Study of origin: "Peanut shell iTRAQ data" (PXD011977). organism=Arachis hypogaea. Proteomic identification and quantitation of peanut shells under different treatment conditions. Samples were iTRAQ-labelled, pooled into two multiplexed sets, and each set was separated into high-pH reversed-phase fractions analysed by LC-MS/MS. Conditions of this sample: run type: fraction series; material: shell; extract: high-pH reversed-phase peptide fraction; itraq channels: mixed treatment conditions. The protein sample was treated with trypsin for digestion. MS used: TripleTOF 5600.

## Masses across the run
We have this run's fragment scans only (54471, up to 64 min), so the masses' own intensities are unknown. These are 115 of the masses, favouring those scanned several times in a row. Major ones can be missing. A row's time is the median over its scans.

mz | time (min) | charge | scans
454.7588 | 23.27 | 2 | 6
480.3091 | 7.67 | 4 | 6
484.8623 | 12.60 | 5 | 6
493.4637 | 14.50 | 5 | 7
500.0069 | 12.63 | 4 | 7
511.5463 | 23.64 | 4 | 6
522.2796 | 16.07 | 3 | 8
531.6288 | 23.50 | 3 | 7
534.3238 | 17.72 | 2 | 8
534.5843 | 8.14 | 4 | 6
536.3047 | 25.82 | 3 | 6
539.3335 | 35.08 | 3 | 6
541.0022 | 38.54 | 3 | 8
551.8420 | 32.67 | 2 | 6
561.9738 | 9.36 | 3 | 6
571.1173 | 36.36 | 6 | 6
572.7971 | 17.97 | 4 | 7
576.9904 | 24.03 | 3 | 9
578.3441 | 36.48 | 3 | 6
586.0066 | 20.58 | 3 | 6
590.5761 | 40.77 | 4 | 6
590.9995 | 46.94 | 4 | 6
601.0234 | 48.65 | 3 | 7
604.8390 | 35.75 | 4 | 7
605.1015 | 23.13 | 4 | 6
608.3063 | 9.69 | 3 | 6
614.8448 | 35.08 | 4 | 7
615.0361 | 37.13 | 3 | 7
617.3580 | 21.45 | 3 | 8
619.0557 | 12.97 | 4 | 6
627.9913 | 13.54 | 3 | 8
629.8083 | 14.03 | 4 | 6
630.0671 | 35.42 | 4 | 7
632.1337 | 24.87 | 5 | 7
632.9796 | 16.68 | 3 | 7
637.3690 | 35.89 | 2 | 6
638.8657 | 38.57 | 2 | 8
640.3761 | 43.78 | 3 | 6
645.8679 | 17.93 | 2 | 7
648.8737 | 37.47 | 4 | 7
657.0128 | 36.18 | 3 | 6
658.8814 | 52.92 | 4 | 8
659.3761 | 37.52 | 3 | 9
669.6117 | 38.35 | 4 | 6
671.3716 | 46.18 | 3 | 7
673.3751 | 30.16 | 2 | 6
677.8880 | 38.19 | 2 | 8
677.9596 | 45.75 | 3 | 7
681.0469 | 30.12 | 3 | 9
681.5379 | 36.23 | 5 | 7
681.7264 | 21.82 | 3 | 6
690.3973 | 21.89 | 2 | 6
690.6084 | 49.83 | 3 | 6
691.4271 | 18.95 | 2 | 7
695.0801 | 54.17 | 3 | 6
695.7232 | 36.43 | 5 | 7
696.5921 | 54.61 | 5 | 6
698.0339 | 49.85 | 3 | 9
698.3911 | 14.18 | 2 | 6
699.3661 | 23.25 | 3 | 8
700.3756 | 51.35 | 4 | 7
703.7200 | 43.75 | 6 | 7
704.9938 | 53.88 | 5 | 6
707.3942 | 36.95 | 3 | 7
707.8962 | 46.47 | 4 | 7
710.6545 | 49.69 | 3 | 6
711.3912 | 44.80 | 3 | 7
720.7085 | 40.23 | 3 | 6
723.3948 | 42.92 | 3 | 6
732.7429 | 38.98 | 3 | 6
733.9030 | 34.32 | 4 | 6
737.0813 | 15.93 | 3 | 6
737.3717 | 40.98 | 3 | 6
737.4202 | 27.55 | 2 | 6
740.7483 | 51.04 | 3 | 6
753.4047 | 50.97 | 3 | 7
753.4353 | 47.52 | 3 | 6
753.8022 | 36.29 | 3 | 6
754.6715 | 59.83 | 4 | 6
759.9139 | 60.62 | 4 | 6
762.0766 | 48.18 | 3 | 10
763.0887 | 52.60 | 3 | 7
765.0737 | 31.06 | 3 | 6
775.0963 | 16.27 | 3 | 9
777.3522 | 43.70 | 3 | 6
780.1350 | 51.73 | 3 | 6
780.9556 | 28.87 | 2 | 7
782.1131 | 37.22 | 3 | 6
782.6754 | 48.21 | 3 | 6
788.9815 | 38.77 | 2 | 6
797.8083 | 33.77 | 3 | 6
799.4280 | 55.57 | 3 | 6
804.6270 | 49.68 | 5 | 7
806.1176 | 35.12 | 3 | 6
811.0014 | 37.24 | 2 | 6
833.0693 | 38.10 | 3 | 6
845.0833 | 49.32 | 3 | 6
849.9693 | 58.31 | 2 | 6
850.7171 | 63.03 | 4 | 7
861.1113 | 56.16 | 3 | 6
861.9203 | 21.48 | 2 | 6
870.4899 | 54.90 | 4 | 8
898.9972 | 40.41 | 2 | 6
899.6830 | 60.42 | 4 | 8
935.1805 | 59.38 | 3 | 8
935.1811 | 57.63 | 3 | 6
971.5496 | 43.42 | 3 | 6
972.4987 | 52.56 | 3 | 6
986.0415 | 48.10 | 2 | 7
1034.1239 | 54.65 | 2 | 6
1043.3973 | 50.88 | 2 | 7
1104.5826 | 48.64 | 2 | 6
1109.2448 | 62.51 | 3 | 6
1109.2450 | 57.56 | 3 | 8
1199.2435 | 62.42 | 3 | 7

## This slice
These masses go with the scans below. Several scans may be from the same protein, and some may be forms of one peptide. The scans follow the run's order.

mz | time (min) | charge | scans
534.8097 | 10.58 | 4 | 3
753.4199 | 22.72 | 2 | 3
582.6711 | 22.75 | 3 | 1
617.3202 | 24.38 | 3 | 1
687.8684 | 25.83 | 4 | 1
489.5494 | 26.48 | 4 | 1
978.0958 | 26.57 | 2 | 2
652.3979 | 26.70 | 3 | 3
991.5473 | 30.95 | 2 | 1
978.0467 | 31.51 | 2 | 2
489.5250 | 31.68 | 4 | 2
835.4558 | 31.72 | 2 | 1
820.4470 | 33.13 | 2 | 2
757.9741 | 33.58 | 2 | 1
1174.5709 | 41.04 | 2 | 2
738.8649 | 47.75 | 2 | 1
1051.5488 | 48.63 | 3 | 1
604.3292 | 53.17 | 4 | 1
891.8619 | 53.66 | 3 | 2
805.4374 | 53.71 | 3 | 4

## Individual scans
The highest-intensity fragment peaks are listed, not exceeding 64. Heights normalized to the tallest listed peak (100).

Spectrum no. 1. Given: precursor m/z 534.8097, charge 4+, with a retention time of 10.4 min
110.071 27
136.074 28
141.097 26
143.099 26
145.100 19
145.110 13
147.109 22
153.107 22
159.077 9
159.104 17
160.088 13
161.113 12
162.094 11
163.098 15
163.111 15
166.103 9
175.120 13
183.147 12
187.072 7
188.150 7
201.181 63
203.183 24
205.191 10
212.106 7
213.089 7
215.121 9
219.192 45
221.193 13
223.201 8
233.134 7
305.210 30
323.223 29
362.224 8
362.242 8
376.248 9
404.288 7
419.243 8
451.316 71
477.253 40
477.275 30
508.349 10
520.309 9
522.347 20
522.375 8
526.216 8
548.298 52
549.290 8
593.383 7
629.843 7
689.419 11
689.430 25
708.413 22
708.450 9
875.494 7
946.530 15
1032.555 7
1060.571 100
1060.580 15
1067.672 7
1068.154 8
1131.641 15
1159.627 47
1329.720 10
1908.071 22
Putative IDs: {"[iTRAQ8plex]-RIN[Deamidated]GEANVVAVN[Deamidated]AAK[iTRAQ8plex]": "95%"}
Source protein: NAD-dependent epimerase/dehydratase domain-containing protein (Ahy_Scaffold1g107400, A0A444WVP5)
Explained peaks:
305.210  tag ion
451.316  y(1)
522.347  y(2)
593.383  y(3)
629.843  b(9) 2+
689.430  b(3)
708.413  y(4)
875.494  b(5)
946.530  b(6)
1060.571  b(7)
1131.641  a(8)
1159.627  b(8)
1329.720  b(10)

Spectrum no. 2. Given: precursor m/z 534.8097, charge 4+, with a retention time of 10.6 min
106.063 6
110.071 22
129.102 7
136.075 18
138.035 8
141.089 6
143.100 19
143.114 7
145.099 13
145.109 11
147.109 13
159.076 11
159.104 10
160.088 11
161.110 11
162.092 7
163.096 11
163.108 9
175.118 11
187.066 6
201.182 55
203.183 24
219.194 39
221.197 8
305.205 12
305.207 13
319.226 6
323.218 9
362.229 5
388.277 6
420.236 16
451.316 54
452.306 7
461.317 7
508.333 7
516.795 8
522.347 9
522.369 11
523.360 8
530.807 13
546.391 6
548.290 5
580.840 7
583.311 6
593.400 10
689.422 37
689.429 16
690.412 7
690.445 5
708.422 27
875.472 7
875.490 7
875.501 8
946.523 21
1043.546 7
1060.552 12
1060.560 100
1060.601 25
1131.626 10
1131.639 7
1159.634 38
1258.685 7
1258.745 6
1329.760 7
The same precursor as scan 1 and at about the same time. The peaks in common include scan 1's b(3), b(5), b(6), b(7), b(8), y(1), y(2) and y(4).
Putative IDs: {"[iTRAQ8plex]-RIN[Deamidated]GEANVVAVN[Deamidated]AAK[iTRAQ8plex]": "95%"}
Source protein: NAD-dependent epimerase/dehydratase domain-containing protein (Ahy_Scaffold1g107400, A0A444WVP5)
Explained peaks:
451.316  y(1)
461.317  b(1)
522.347  y(2)
593.400  y(3)
689.422  b(3)
690.412  y(4)-H2O
708.422  y(4)
875.490  b(5)
946.523  b(6)
1043.546  b(7)-NH3
1060.560  b(7)
1131.639  a(8)
1159.634  b(8)
1258.685  b(9)
1329.760  b(10)

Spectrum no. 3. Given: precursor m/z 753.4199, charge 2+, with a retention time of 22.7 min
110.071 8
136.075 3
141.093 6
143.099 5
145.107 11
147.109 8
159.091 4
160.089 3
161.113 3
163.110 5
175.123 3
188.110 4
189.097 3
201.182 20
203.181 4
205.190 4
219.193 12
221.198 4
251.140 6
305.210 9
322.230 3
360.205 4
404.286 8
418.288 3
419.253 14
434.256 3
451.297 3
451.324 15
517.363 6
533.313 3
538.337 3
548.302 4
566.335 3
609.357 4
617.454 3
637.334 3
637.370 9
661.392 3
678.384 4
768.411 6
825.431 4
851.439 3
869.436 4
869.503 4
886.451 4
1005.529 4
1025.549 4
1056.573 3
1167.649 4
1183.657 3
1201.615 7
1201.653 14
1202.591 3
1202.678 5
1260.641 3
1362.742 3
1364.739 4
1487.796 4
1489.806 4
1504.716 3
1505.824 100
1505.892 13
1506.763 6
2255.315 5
Putative IDs: {"[iTRAQ8plex]-NFAMTWK[iTRAQ8plex]": "90%"}
Source protein: Alpha-xylosidase (Ahy_A05g022241, A0A445D029)
Explained peaks:
159.091  immonium W
419.253  b(1)
451.324  y(1)
538.337  a(2)
566.335  b(2)
637.370  b(3)
768.411  b(4)
851.439  b(5)-H2O
869.503  y(4)

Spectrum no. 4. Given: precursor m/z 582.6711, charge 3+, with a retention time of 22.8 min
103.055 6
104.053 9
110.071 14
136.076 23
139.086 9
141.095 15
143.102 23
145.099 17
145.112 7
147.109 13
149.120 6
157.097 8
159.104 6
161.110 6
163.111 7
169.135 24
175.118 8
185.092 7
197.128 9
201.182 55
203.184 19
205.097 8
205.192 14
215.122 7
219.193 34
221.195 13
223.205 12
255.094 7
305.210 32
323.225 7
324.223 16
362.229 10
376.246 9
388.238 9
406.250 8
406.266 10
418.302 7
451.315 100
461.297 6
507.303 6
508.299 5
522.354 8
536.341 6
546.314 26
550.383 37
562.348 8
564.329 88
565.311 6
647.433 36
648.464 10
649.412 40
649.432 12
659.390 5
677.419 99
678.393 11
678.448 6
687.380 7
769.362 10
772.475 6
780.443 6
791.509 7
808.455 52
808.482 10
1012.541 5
Putative IDs: {"[iTRAQ8plex]-TTGLMFGSPVK[iTRAQ8plex]": "99%"}
Source protein: Uncharacterized protein (Ahy_B05g074259, A0A444YYC7)
Explained peaks:
104.053  immonium M
157.097  internal SP-CO
169.135  internal PV-CO
185.092  internal SP
197.128  internal PV
205.097  internal FG
305.210  tag ion
324.223  y(3) 2+
406.266  b(1)
451.315  y(1)
507.303  b(2)
536.341  a(3)
546.314  b(3)-H2O
550.383  y(2)
564.329  b(3)
647.433  y(3)
659.390  b(4)-H2O
677.419  b(4)
808.455  b(5)
1012.541  b(7)

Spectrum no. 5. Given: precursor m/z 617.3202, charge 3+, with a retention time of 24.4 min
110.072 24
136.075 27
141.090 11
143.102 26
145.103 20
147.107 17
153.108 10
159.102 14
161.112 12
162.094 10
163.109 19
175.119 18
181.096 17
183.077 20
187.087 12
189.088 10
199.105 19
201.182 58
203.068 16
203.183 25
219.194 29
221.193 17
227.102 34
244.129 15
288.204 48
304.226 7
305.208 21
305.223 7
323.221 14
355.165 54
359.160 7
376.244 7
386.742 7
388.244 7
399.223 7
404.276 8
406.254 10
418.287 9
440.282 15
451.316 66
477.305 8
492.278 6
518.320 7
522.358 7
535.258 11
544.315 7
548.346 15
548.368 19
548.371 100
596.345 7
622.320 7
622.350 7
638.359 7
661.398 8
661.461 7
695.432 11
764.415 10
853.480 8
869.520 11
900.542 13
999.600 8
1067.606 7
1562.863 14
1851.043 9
Putative IDs: {"[Acetyl]-ASDPEQPTLSSFPK[iTRAQ8plex]": "90%"}
Source protein: Major facilitator superfamily (MFS) profile domain-containing protein (Ahy_A03g016135, A0A445E2E2)
Explained peaks:
183.077  b(2)-H2O
451.316  y(1)
548.371  y(2)
695.432  y(3)
869.520  y(5)

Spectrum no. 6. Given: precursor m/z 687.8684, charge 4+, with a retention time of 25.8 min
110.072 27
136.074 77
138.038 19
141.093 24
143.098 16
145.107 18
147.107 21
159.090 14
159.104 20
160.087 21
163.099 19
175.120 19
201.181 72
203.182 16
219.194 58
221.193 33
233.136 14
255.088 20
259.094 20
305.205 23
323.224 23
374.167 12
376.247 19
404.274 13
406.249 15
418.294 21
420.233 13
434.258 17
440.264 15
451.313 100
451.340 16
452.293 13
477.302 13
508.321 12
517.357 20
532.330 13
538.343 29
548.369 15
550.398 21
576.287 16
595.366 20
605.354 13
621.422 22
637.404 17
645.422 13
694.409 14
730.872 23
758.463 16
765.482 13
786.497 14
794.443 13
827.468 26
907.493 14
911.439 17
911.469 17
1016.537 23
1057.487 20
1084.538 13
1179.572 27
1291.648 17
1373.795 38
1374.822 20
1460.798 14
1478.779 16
Putative IDs: {"[iTRAQ8plex]-GFQGQHGYLVSLYGVDGQSK[iTRAQ8plex]": "90%"}
Source protein: Gfo/Idh/MocA-like oxidoreductase N-terminal domain-containing protein (Ahy_B03g066648, A0A445A4K3)
Explained peaks:
110.072  immonium H
136.074  immonium Y
451.313  y(1)
538.343  y(2)
730.872  b(11)-H2O 2+
1179.572  b(8)

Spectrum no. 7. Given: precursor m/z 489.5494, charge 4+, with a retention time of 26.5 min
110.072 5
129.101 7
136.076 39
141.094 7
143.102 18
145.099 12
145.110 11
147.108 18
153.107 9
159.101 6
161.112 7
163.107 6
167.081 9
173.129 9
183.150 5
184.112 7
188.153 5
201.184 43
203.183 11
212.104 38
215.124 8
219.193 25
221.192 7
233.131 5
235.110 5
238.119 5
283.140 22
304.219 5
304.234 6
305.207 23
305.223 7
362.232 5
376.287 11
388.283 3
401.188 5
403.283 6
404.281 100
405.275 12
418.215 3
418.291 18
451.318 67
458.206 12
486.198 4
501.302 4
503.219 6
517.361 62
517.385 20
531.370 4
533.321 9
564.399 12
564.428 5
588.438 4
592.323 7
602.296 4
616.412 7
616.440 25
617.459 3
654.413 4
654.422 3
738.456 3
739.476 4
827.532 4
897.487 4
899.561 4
Putative IDs: {"[iTRAQ8plex]-VIVPNAYGVSSLK[iTRAQ8plex]": "99%"}
Source protein: glutamine--tRNA ligase (Ahy_B09g099860, A0A444XUY1)
Explained peaks:
136.076  immonium Y
283.140  internal PNA
376.287  a(1)
404.281  b(1)
451.318  y(1)
517.361  b(2)
564.399  y(2)
588.438  a(3)
602.296  internal PNAYGV
616.440  b(3)
738.456  y(4)
827.532  b(5)

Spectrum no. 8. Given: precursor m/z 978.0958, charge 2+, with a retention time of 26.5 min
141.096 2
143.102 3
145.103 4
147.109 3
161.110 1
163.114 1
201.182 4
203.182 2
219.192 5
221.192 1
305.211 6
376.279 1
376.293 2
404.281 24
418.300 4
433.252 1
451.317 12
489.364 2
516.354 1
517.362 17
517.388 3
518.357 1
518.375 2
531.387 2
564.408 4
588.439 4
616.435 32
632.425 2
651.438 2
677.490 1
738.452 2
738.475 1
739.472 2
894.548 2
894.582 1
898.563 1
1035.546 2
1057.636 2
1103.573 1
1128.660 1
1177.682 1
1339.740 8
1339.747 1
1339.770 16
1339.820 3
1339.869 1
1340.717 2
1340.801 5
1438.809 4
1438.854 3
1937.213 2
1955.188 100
Same neutral mass as scan 7, in a different charge state and at about the same time. Shared peaks include that scan's b(1), b(2), b(3), y(1) and y(2).
Putative IDs: {"[iTRAQ8plex]-VIVPNAYGVSSLK[iTRAQ8plex]": "99%"}
Source protein: glutamine--tRNA ligase (Ahy_B09g099860, A0A444XUY1)
Explained peaks:
305.211  tag ion
376.279  a(1)
404.281  b(1)
451.317  y(1)
489.364  a(2)
517.362  b(2)
564.408  y(2)
588.439  a(3)
616.435  b(3)
651.438  y(3)
738.475  y(4)
894.548  y(6)
898.563  b(6)
1057.636  y(7)
1128.660  y(8)
1339.747  y(10)
1438.809  y(11)
1955.188  precursor

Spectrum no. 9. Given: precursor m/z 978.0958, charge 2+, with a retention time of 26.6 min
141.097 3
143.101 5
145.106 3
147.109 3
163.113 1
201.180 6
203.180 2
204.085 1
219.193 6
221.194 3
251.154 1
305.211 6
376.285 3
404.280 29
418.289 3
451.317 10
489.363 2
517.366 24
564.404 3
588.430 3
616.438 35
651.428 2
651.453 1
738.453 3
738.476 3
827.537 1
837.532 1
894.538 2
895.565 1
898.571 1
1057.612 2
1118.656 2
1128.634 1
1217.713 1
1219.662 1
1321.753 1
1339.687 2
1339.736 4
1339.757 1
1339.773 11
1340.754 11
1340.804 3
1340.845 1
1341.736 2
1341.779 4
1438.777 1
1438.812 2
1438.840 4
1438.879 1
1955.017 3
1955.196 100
The same precursor as scan 8 and at about the same time. The peaks in common include scan 8's b(3), b(6), y(1), y(2), y(3), y(4), y(10) and y(11).
Putative IDs: {"[iTRAQ8plex]-VIVPNAYGVSSLK[iTRAQ8plex]": "99%"}
Source protein: glutamine--tRNA ligase (Ahy_B09g099860, A0A444XUY1)
Explained peaks:
305.211  tag ion
376.285  a(1)
404.280  b(1)
451.317  y(1)
489.363  a(2)
517.366  b(2)
564.404  y(2)
588.430  a(3)
616.438  b(3)
651.428  y(3)
738.476  y(4)
827.537  b(5)
837.532  y(5)
898.571  b(6)
1057.612  y(7)
1118.656  b(8)
1128.634  y(8)
1217.713  b(9)
1321.753  y(10)-H2O
1339.757  y(10)
1438.812  y(11)

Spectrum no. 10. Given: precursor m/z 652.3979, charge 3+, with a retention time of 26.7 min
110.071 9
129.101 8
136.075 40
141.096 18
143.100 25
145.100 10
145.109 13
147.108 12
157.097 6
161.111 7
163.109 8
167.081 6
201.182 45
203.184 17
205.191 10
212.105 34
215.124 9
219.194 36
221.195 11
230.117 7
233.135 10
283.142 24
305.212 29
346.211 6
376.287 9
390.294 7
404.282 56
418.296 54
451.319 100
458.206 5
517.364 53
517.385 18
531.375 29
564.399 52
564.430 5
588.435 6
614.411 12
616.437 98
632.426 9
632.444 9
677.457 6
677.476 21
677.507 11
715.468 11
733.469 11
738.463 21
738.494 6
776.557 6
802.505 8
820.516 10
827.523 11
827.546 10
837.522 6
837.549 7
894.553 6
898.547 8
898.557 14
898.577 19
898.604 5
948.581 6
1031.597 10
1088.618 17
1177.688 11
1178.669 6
Same neutral mass as scan 7, at another charge and at about the same time. Recurring here: that scan's b(1), b(2), b(3), b(5), y(1), y(2) and y(4).
Putative IDs: {"[iTRAQ8plex]-VIVPNAYGVSSLK[iTRAQ8plex]": "99%"}
Source protein: glutamine--tRNA ligase (Ahy_B09g099860, A0A444XUY1)
Explained peaks:
129.101  internal GV-CO
136.075  immonium Y
157.097  internal GV
305.212  tag ion
376.287  a(1)
404.282  b(1)
451.319  y(1)
517.364  b(2)
564.399  y(2)
588.435  a(3)
616.437  b(3)
738.463  y(4)
820.516  y(5)-NH3
827.523  b(5)
837.522  y(5)
894.553  y(6)
898.557  b(6)

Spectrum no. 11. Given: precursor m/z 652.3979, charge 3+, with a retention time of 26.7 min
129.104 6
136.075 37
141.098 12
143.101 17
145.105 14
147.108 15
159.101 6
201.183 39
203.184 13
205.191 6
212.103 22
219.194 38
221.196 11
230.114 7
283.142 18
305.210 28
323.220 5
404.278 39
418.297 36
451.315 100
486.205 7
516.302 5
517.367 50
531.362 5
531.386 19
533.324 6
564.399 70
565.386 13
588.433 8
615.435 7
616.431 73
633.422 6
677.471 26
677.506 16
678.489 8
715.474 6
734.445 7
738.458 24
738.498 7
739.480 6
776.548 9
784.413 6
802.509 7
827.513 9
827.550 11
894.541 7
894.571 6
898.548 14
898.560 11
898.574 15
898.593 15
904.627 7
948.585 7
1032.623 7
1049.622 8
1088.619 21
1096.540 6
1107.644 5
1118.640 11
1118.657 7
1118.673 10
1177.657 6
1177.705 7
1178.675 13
The same precursor as scan 10 and at about the same time. Recurring here: scan 10's b(2), b(3), b(5), b(6), y(1), y(2), y(4) and y(6).
Putative IDs: {"[iTRAQ8plex]-VIVPNAYGVSSLK[iTRAQ8plex]": "99%"}
Source protein: glutamine--tRNA ligase (Ahy_B09g099860, A0A444XUY1)
Explained peaks:
136.075  immonium Y
212.103  internal PN
305.210  tag ion
404.278  b(1)
451.315  y(1)
517.367  b(2)
564.399  y(2)
588.433  a(3)
616.431  b(3)
633.422  y(3)-H2O
738.458  y(4)
827.513  b(5)
894.541  y(6)
898.560  b(6)
1118.657  b(8)

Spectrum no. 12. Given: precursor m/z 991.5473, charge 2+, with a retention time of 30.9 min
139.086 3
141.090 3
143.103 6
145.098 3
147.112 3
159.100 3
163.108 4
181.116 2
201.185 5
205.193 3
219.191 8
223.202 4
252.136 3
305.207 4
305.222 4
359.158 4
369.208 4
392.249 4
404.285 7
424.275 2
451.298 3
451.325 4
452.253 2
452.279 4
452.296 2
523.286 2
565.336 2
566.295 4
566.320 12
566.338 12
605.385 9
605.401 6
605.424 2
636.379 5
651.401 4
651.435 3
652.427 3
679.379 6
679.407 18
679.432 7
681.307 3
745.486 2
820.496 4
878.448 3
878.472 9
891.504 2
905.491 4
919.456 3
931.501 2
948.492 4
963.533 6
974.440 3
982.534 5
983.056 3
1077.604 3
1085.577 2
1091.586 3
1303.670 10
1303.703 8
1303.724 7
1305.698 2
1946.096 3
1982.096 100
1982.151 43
Putative IDs: {"[iTRAQ8plex]-FNIPEWANTPGK[iTRAQ8plex]": "99%"}
Source protein: Uncharacterized protein (Ahy_B05g074259, A0A444YYC7)
Explained peaks:
451.325  y(1)
452.279  b(1)
566.320  b(2)
605.385  y(3)
651.401  a(3)
679.407  b(3)
820.496  y(5)
891.504  y(6)
905.491  b(5)
982.534  precursor-H2O 2+
983.056  precursor-NH3 2+
1077.604  y(7)
1091.586  b(6)
1303.703  y(9)
1982.096  precursor

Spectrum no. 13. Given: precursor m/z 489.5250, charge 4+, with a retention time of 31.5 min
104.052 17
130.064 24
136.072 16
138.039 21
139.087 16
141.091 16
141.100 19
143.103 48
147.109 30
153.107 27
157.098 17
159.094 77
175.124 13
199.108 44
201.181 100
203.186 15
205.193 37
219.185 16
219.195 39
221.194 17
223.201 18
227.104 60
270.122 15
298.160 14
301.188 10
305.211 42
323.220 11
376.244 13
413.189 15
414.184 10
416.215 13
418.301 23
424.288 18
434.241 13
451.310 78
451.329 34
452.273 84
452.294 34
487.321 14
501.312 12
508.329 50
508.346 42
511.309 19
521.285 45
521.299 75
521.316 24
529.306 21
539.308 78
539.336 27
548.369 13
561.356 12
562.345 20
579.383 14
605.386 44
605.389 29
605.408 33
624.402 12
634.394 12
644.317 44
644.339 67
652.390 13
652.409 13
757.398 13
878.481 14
Putative IDs: {"[iTRAQ8plex]-FSIPEWANTPGK[iTRAQ8plex]": "99%"}
Source protein: a variant or close relative of Uncharacterized protein (Ahy_B05g074259, A0A444YYC7)
Explained peaks:
159.094  immonium W
305.211  tag ion
424.288  a(1)
451.310  y(1)
452.273  b(1)
508.346  y(2)
511.309  a(2)
521.299  b(2)-H2O
539.308  b(2)
605.389  y(3)
624.402  a(3)
634.394  b(3)-H2O
652.390  b(3)
878.481  b(5)

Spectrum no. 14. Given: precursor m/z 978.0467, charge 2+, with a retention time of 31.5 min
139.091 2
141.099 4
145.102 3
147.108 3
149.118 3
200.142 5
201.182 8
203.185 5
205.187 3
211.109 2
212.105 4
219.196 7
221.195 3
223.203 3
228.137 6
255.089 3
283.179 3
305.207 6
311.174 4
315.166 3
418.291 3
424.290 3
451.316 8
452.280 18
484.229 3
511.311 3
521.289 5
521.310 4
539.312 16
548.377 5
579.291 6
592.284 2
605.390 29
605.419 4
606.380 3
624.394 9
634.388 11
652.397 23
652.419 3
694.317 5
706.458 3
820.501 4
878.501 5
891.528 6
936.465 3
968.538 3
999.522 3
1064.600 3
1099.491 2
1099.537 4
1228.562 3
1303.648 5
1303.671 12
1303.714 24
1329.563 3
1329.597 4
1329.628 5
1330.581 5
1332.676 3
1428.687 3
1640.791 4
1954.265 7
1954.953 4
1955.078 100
The same neutral mass as scan 13, at another charge and at about the same time. The peaks in common include that scan's b(1), b(2), b(3), b(5), y(1) and y(3).
Putative IDs: {"[iTRAQ8plex]-FSIPEWANTPGK[iTRAQ8plex]": "99%"}
Source protein: a variant or close relative of Uncharacterized protein (Ahy_B05g074259, A0A444YYC7)
Explained peaks:
424.290  a(1)
451.316  y(1)
452.280  b(1)
511.311  a(2)
521.310  b(2)-H2O
539.312  b(2)
605.390  y(3)
624.394  a(3)
634.388  b(3)-H2O
652.397  b(3)
878.501  b(5)
891.528  y(6)
1303.714  y(9)
1332.676  b(9)-H2O
1955.078  precursor

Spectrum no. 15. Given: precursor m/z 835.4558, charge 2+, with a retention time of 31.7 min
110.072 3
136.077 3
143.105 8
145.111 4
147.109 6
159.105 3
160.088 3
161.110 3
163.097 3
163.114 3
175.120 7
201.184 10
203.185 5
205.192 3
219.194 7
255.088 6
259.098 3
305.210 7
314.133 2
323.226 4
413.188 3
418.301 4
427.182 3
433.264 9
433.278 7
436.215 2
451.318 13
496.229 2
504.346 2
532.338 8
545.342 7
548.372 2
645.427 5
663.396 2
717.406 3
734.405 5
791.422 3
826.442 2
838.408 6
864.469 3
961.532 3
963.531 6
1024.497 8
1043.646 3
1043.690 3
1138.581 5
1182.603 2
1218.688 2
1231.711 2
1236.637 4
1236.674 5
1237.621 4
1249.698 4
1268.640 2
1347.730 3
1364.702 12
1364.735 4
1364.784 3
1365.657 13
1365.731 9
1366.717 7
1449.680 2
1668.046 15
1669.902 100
Putative IDs: {"[iTRAQ8plex]-QVIWSVAENYR with an M+1 precursor": "60%"}
Source protein: Gfo/Idh/MocA-like oxidoreductase N-terminal domain-containing protein (Ahy_B03g066648, A0A445A4K3), if the peptide is right
Explained peaks:
136.077  immonium Y
175.120  y(1)
433.278  b(1)
504.346  a(2)
532.338  b(2)
645.427  b(3)
826.442  precursor-NH3 2+
838.408  y(7)
1024.497  y(8)
1236.637  y(10)

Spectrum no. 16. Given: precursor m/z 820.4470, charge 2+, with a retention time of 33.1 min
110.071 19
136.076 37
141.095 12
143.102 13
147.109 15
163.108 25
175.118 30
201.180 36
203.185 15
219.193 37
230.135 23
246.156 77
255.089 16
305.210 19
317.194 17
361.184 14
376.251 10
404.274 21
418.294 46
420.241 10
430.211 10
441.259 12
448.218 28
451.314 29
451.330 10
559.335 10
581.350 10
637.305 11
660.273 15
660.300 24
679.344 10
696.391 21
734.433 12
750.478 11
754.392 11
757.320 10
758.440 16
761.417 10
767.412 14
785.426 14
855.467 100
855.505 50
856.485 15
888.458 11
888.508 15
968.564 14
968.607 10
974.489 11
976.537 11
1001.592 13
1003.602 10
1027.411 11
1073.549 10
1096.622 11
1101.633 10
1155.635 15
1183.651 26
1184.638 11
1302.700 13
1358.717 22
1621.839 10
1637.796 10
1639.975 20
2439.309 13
Putative IDs: {"TAGNLSQLPPFELPR": "75%"}
Source protein: Plastid lipid-associated protein/fibrillin conserved domain-containing protein (Ahy_A09g043358, A0A445BI89), if the peptide is right
Explained peaks:
175.118  y(1)
761.417  y(14)-NH3 2+
767.412  b(8)-H2O
785.426  b(8)
855.467  y(7)
968.564  y(8)
1096.622  y(9)
1183.651  y(10)

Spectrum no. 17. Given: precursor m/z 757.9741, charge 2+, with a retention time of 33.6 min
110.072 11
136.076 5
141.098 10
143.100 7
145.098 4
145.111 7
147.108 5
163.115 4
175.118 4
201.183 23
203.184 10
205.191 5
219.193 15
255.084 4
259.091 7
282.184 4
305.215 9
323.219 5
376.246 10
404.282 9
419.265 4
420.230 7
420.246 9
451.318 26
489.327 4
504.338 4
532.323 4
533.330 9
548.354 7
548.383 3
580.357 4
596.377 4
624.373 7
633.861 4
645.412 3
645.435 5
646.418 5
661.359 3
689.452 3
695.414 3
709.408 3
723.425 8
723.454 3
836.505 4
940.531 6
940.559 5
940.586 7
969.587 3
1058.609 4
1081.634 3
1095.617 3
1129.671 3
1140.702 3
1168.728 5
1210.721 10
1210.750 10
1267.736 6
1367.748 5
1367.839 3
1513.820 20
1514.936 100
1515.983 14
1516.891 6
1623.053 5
Putative IDs: unknown

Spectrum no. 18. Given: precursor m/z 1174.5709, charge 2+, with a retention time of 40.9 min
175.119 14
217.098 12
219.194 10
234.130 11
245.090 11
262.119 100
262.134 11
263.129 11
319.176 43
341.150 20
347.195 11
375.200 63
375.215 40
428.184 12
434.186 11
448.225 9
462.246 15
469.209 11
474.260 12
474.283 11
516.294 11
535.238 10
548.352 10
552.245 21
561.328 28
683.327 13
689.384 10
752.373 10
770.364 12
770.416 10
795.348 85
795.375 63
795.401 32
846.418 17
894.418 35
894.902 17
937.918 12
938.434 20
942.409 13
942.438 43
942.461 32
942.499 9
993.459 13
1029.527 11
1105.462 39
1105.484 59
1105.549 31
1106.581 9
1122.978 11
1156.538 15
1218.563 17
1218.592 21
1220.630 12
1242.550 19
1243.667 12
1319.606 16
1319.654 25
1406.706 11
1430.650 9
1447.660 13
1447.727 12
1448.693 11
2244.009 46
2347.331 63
Putative IDs: none found

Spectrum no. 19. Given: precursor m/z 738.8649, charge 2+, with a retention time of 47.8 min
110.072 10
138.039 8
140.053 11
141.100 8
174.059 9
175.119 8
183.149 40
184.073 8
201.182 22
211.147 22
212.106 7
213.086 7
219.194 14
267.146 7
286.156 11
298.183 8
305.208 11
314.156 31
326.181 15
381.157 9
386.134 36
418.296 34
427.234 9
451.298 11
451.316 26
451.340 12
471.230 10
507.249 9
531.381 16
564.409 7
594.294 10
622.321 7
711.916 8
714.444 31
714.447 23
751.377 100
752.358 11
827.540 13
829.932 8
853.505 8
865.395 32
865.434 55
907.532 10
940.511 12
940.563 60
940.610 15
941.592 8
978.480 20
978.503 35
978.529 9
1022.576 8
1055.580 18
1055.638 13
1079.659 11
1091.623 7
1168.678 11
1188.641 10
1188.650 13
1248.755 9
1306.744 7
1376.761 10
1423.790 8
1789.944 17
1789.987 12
Putative IDs: {"[Acetyl]-MDPILNPFSSGTR": "99%"}
Source protein: AP-1 complex subunit gamma (Ahy_A03g011057, A0A445DPF4)
Explained peaks:
174.059  b(1)
175.119  y(1)
507.249  y(5)
594.294  b(5)-H2O
751.377  y(7)
978.503  y(9)
1188.641  y(11)

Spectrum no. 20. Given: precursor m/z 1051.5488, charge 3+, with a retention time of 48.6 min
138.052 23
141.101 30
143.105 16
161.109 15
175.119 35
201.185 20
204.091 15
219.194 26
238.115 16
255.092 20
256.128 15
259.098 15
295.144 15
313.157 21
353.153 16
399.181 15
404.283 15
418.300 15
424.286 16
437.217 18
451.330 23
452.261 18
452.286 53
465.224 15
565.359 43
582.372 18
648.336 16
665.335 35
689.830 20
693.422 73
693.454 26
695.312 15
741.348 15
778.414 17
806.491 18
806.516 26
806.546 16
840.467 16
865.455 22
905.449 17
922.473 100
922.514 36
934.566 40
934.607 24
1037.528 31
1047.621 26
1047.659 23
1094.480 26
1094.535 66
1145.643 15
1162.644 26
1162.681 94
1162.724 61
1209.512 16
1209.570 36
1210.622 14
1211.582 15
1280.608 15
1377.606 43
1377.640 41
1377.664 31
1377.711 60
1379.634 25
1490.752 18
Putative IDs: {"[iTRAQ8plex]-FLQLQLDPASGSTLPAN[Deamidated]GN[Deamidated]GSITQNFR": "98%"}
Source protein: AP-1 complex subunit gamma (Ahy_A03g011057, A0A445DPF4)
Explained peaks:
175.119  y(1)
256.128  internal PAS
424.286  a(1)
452.286  b(1)
565.359  b(2)
665.335  y(5)
693.422  b(3)
778.414  y(6)
806.516  b(4)
865.455  y(7)
905.449  y(8)-NH3
922.473  y(8)
934.566  b(5)
1047.659  b(6)
1094.535  y(10)
1145.643  b(7)-NH3
1162.681  b(7)
1209.570  y(11)
1280.608  y(12)
1377.640  y(13)
1490.752  y(14)

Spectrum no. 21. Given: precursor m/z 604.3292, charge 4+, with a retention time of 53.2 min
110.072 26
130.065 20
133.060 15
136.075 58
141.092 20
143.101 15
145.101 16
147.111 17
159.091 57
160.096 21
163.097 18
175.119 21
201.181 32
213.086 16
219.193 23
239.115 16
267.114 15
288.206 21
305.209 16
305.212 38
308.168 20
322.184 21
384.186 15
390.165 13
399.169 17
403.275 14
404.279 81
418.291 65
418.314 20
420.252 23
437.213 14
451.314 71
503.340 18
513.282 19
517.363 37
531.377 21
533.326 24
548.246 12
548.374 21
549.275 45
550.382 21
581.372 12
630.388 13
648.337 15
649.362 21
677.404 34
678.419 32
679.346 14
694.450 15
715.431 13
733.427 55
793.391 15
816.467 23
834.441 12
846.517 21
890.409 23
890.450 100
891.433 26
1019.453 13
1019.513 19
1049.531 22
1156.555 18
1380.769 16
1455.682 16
Putative IDs: {"[iTRAQ8plex]-VLTDLIEGLHEPASSMELR": "99%"}
Source protein: phosphoglucomutase (alpha-D-glucose-1,6-bisphosphate-dependent) (DS421_19g665750, A0A6B9VAR4)
Explained peaks:
110.072  immonium H
175.119  y(1)
288.206  y(2)
305.212  tag ion
308.168  internal GLH
404.279  b(1)
437.213  y(8)-NH3 2+
517.363  b(2)
715.431  b(4)-H2O
733.427  b(4)
793.391  y(7)
846.517  b(5)
890.450  y(8)
1156.555  y(10)
1455.682  y(13)

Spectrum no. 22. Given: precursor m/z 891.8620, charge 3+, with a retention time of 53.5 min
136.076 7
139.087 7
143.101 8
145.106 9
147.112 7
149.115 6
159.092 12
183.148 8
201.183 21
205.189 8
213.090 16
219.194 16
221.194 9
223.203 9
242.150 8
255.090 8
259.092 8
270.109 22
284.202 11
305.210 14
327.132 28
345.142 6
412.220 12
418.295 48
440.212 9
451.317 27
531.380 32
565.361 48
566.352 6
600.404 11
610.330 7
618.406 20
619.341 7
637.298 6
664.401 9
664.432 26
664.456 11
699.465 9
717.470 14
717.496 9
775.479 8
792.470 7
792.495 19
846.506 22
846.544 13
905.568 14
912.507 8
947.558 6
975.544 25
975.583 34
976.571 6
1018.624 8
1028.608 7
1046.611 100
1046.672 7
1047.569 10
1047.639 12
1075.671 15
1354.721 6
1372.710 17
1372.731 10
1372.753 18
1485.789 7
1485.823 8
Putative IDs: {"[iTRAQ8plex]-LISVEEAPDGGLIGLLQVNK[iTRAQ8plex]": "99%"}
Source protein: Alpha-xylosidase (Ahy_A05g022241, A0A445D029)
Explained peaks:
242.150  internal LQ
259.092  internal EE
270.109  internal PDG
327.132  internal PDGG
418.295  b(1)
440.212  internal PDGGL
451.317  y(1)
531.380  b(2)
565.361  y(2)
600.404  b(3)-H2O
618.406  b(3)
664.432  y(3)
699.465  b(4)-H2O
717.470  b(4)
792.495  y(4)
905.568  y(5)
975.583  b(6)
1028.608  b(7)-H2O
1046.611  b(7)
1075.671  y(7)
1354.721  b(11)-H2O
1372.731  b(11)
1485.823  b(12)

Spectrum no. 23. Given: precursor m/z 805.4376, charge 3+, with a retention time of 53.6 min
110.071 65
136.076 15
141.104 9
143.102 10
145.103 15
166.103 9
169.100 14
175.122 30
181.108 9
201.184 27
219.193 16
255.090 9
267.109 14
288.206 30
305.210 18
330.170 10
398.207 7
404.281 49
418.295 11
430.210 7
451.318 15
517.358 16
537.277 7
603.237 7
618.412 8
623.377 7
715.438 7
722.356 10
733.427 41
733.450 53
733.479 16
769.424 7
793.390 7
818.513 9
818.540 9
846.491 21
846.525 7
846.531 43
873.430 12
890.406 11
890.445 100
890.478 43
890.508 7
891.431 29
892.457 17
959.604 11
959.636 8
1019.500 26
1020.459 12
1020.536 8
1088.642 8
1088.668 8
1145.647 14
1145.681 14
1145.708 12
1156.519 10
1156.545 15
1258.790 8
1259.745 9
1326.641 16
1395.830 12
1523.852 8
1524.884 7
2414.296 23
Same neutral mass as scan 21, in a different charge state and at about the same time. Recurring here: that scan's b(1), b(2), b(5), y(1), y(2), y(7), y(8) and y(10).
Putative IDs: {"[iTRAQ8plex]-VLTDLIEGLHEPASSMELR": "99%"}
Source protein: phosphoglucomutase (alpha-D-glucose-1,6-bisphosphate-dependent) (DS421_19g665750, A0A6B9VAR4)
Explained peaks:
110.071  immonium H
141.104  internal PA-CO
169.100  internal PA
175.122  y(1)
267.109  internal HE
288.206  y(2)
330.170  internal LTD
404.281  b(1)
517.358  b(2)
618.412  b(3)
715.438  b(4)-H2O
722.356  y(6)
733.450  b(4)
793.390  y(7)
846.525  b(5)
873.430  y(8)-NH3
890.445  y(8)
890.508  b(14) 2+
959.604  b(6)
1019.500  y(9)
1088.642  b(7)
1145.681  b(8)
1156.545  y(10)
1326.641  y(12)
1395.830  b(10)
1524.884  b(11)
2414.296  precursor

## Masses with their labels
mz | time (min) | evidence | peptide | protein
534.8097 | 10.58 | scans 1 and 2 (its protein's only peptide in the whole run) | [iTRAQ8plex]-RIN[Deamidated]GEANVVAVN[Deamidated]AAK[iTRAQ8plex] | NAD-dependent epimerase/dehydratase domain-containing protein (A0A444WVP5) (rests on one peptide)
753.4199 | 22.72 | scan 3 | [iTRAQ8plex]-NFAMTWK[iTRAQ8plex] | Alpha-xylosidase (A0A445D029)
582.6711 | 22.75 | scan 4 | [iTRAQ8plex]-TTGLMFGSPVK[iTRAQ8plex] | Uncharacterized protein (A0A444YYC7)
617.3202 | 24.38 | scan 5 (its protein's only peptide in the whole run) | [Acetyl]-ASDPEQPTLSSFPK[iTRAQ8plex] | Major facilitator superfamily (MFS) profile domain-containing protein (A0A445E2E2) (rests on one peptide)
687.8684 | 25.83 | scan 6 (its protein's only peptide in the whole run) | [iTRAQ8plex]-GFQGQHGYLVSLYGVDGQSK[iTRAQ8plex] | Gfo/Idh/MocA-like oxidoreductase N-terminal domain-containing protein (A0A445A4K3) (rests on one peptide)
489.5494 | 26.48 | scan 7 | [iTRAQ8plex]-VIVPNAYGVSSLK[iTRAQ8plex] | glutamine--tRNA ligase (A0A444XUY1)
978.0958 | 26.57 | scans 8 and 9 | [iTRAQ8plex]-VIVPNAYGVSSLK[iTRAQ8plex] | glutamine--tRNA ligase (A0A444XUY1)
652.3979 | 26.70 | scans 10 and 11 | [iTRAQ8plex]-VIVPNAYGVSSLK[iTRAQ8plex] | glutamine--tRNA ligase (A0A444XUY1)
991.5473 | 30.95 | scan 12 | [iTRAQ8plex]-FNIPEWANTPGK[iTRAQ8plex] | Uncharacterized protein (A0A444YYC7)
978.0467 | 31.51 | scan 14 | [iTRAQ8plex]-FSIPEWANTPGK[iTRAQ8plex] | a variant or close relative of Uncharacterized protein (A0A444YYC7)
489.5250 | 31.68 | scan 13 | [iTRAQ8plex]-FSIPEWANTPGK[iTRAQ8plex] | a variant or close relative of Uncharacterized protein (A0A444YYC7)
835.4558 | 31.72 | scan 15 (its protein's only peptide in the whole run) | [iTRAQ8plex]-QVIWSVAENYR with an M+1 precursor (uncertain) | Gfo/Idh/MocA-like oxidoreductase N-terminal domain-containing protein (A0A445A4K3), if the peptide is right (rests on one peptide)
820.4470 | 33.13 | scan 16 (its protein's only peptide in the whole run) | TAGNLSQLPPFELPR (uncertain) | Plastid lipid-associated protein/fibrillin conserved domain-containing protein (A0A445BI89), if the peptide is right (rests on one peptide)
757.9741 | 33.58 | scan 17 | unlabelled | -
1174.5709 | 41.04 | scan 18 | unlabelled | -
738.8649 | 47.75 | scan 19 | [Acetyl]-MDPILNPFSSGTR | AP-1 complex subunit gamma (A0A445DPF4)
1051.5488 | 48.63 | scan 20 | [iTRAQ8plex]-FLQLQLDPASGSTLPAN[Deamidated]GN[Deamidated]GSITQNFR | AP-1 complex subunit gamma (A0A445DPF4)
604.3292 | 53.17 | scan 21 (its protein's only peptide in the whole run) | [iTRAQ8plex]-VLTDLIEGLHEPASSMELR | phosphoglucomutase (alpha-D-glucose-1,6-bisphosphate-dependent) (A0A6B9VAR4) (rests on one peptide)
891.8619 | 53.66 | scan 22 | [iTRAQ8plex]-LISVEEAPDGGLIGLLQVNK[iTRAQ8plex] | Alpha-xylosidase (A0A445D029)
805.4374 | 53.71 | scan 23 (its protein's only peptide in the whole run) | [iTRAQ8plex]-VLTDLIEGLHEPASSMELR | phosphoglucomutase (alpha-D-glucose-1,6-bisphosphate-dependent) (A0A6B9VAR4) (rests on one peptide)

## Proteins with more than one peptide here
- Scans 3 and 22: 2 peptides of Alpha-xylosidase (Ahy_A05g022241, A0A445D029). These scans cover residues 38-57 and 936-942 of its 944 residues.
- Scans 4, 12, 13 and 14: 3 peptides of Uncharacterized protein (Ahy_B05g074259, A0A444YYC7) or of its close relatives.
- Scans 19 and 20: 2 peptides of AP-1 complex subunit gamma (Ahy_A03g011057, A0A445DPF4). These scans cover residues 1-13 and 828-854 of its 893 residues.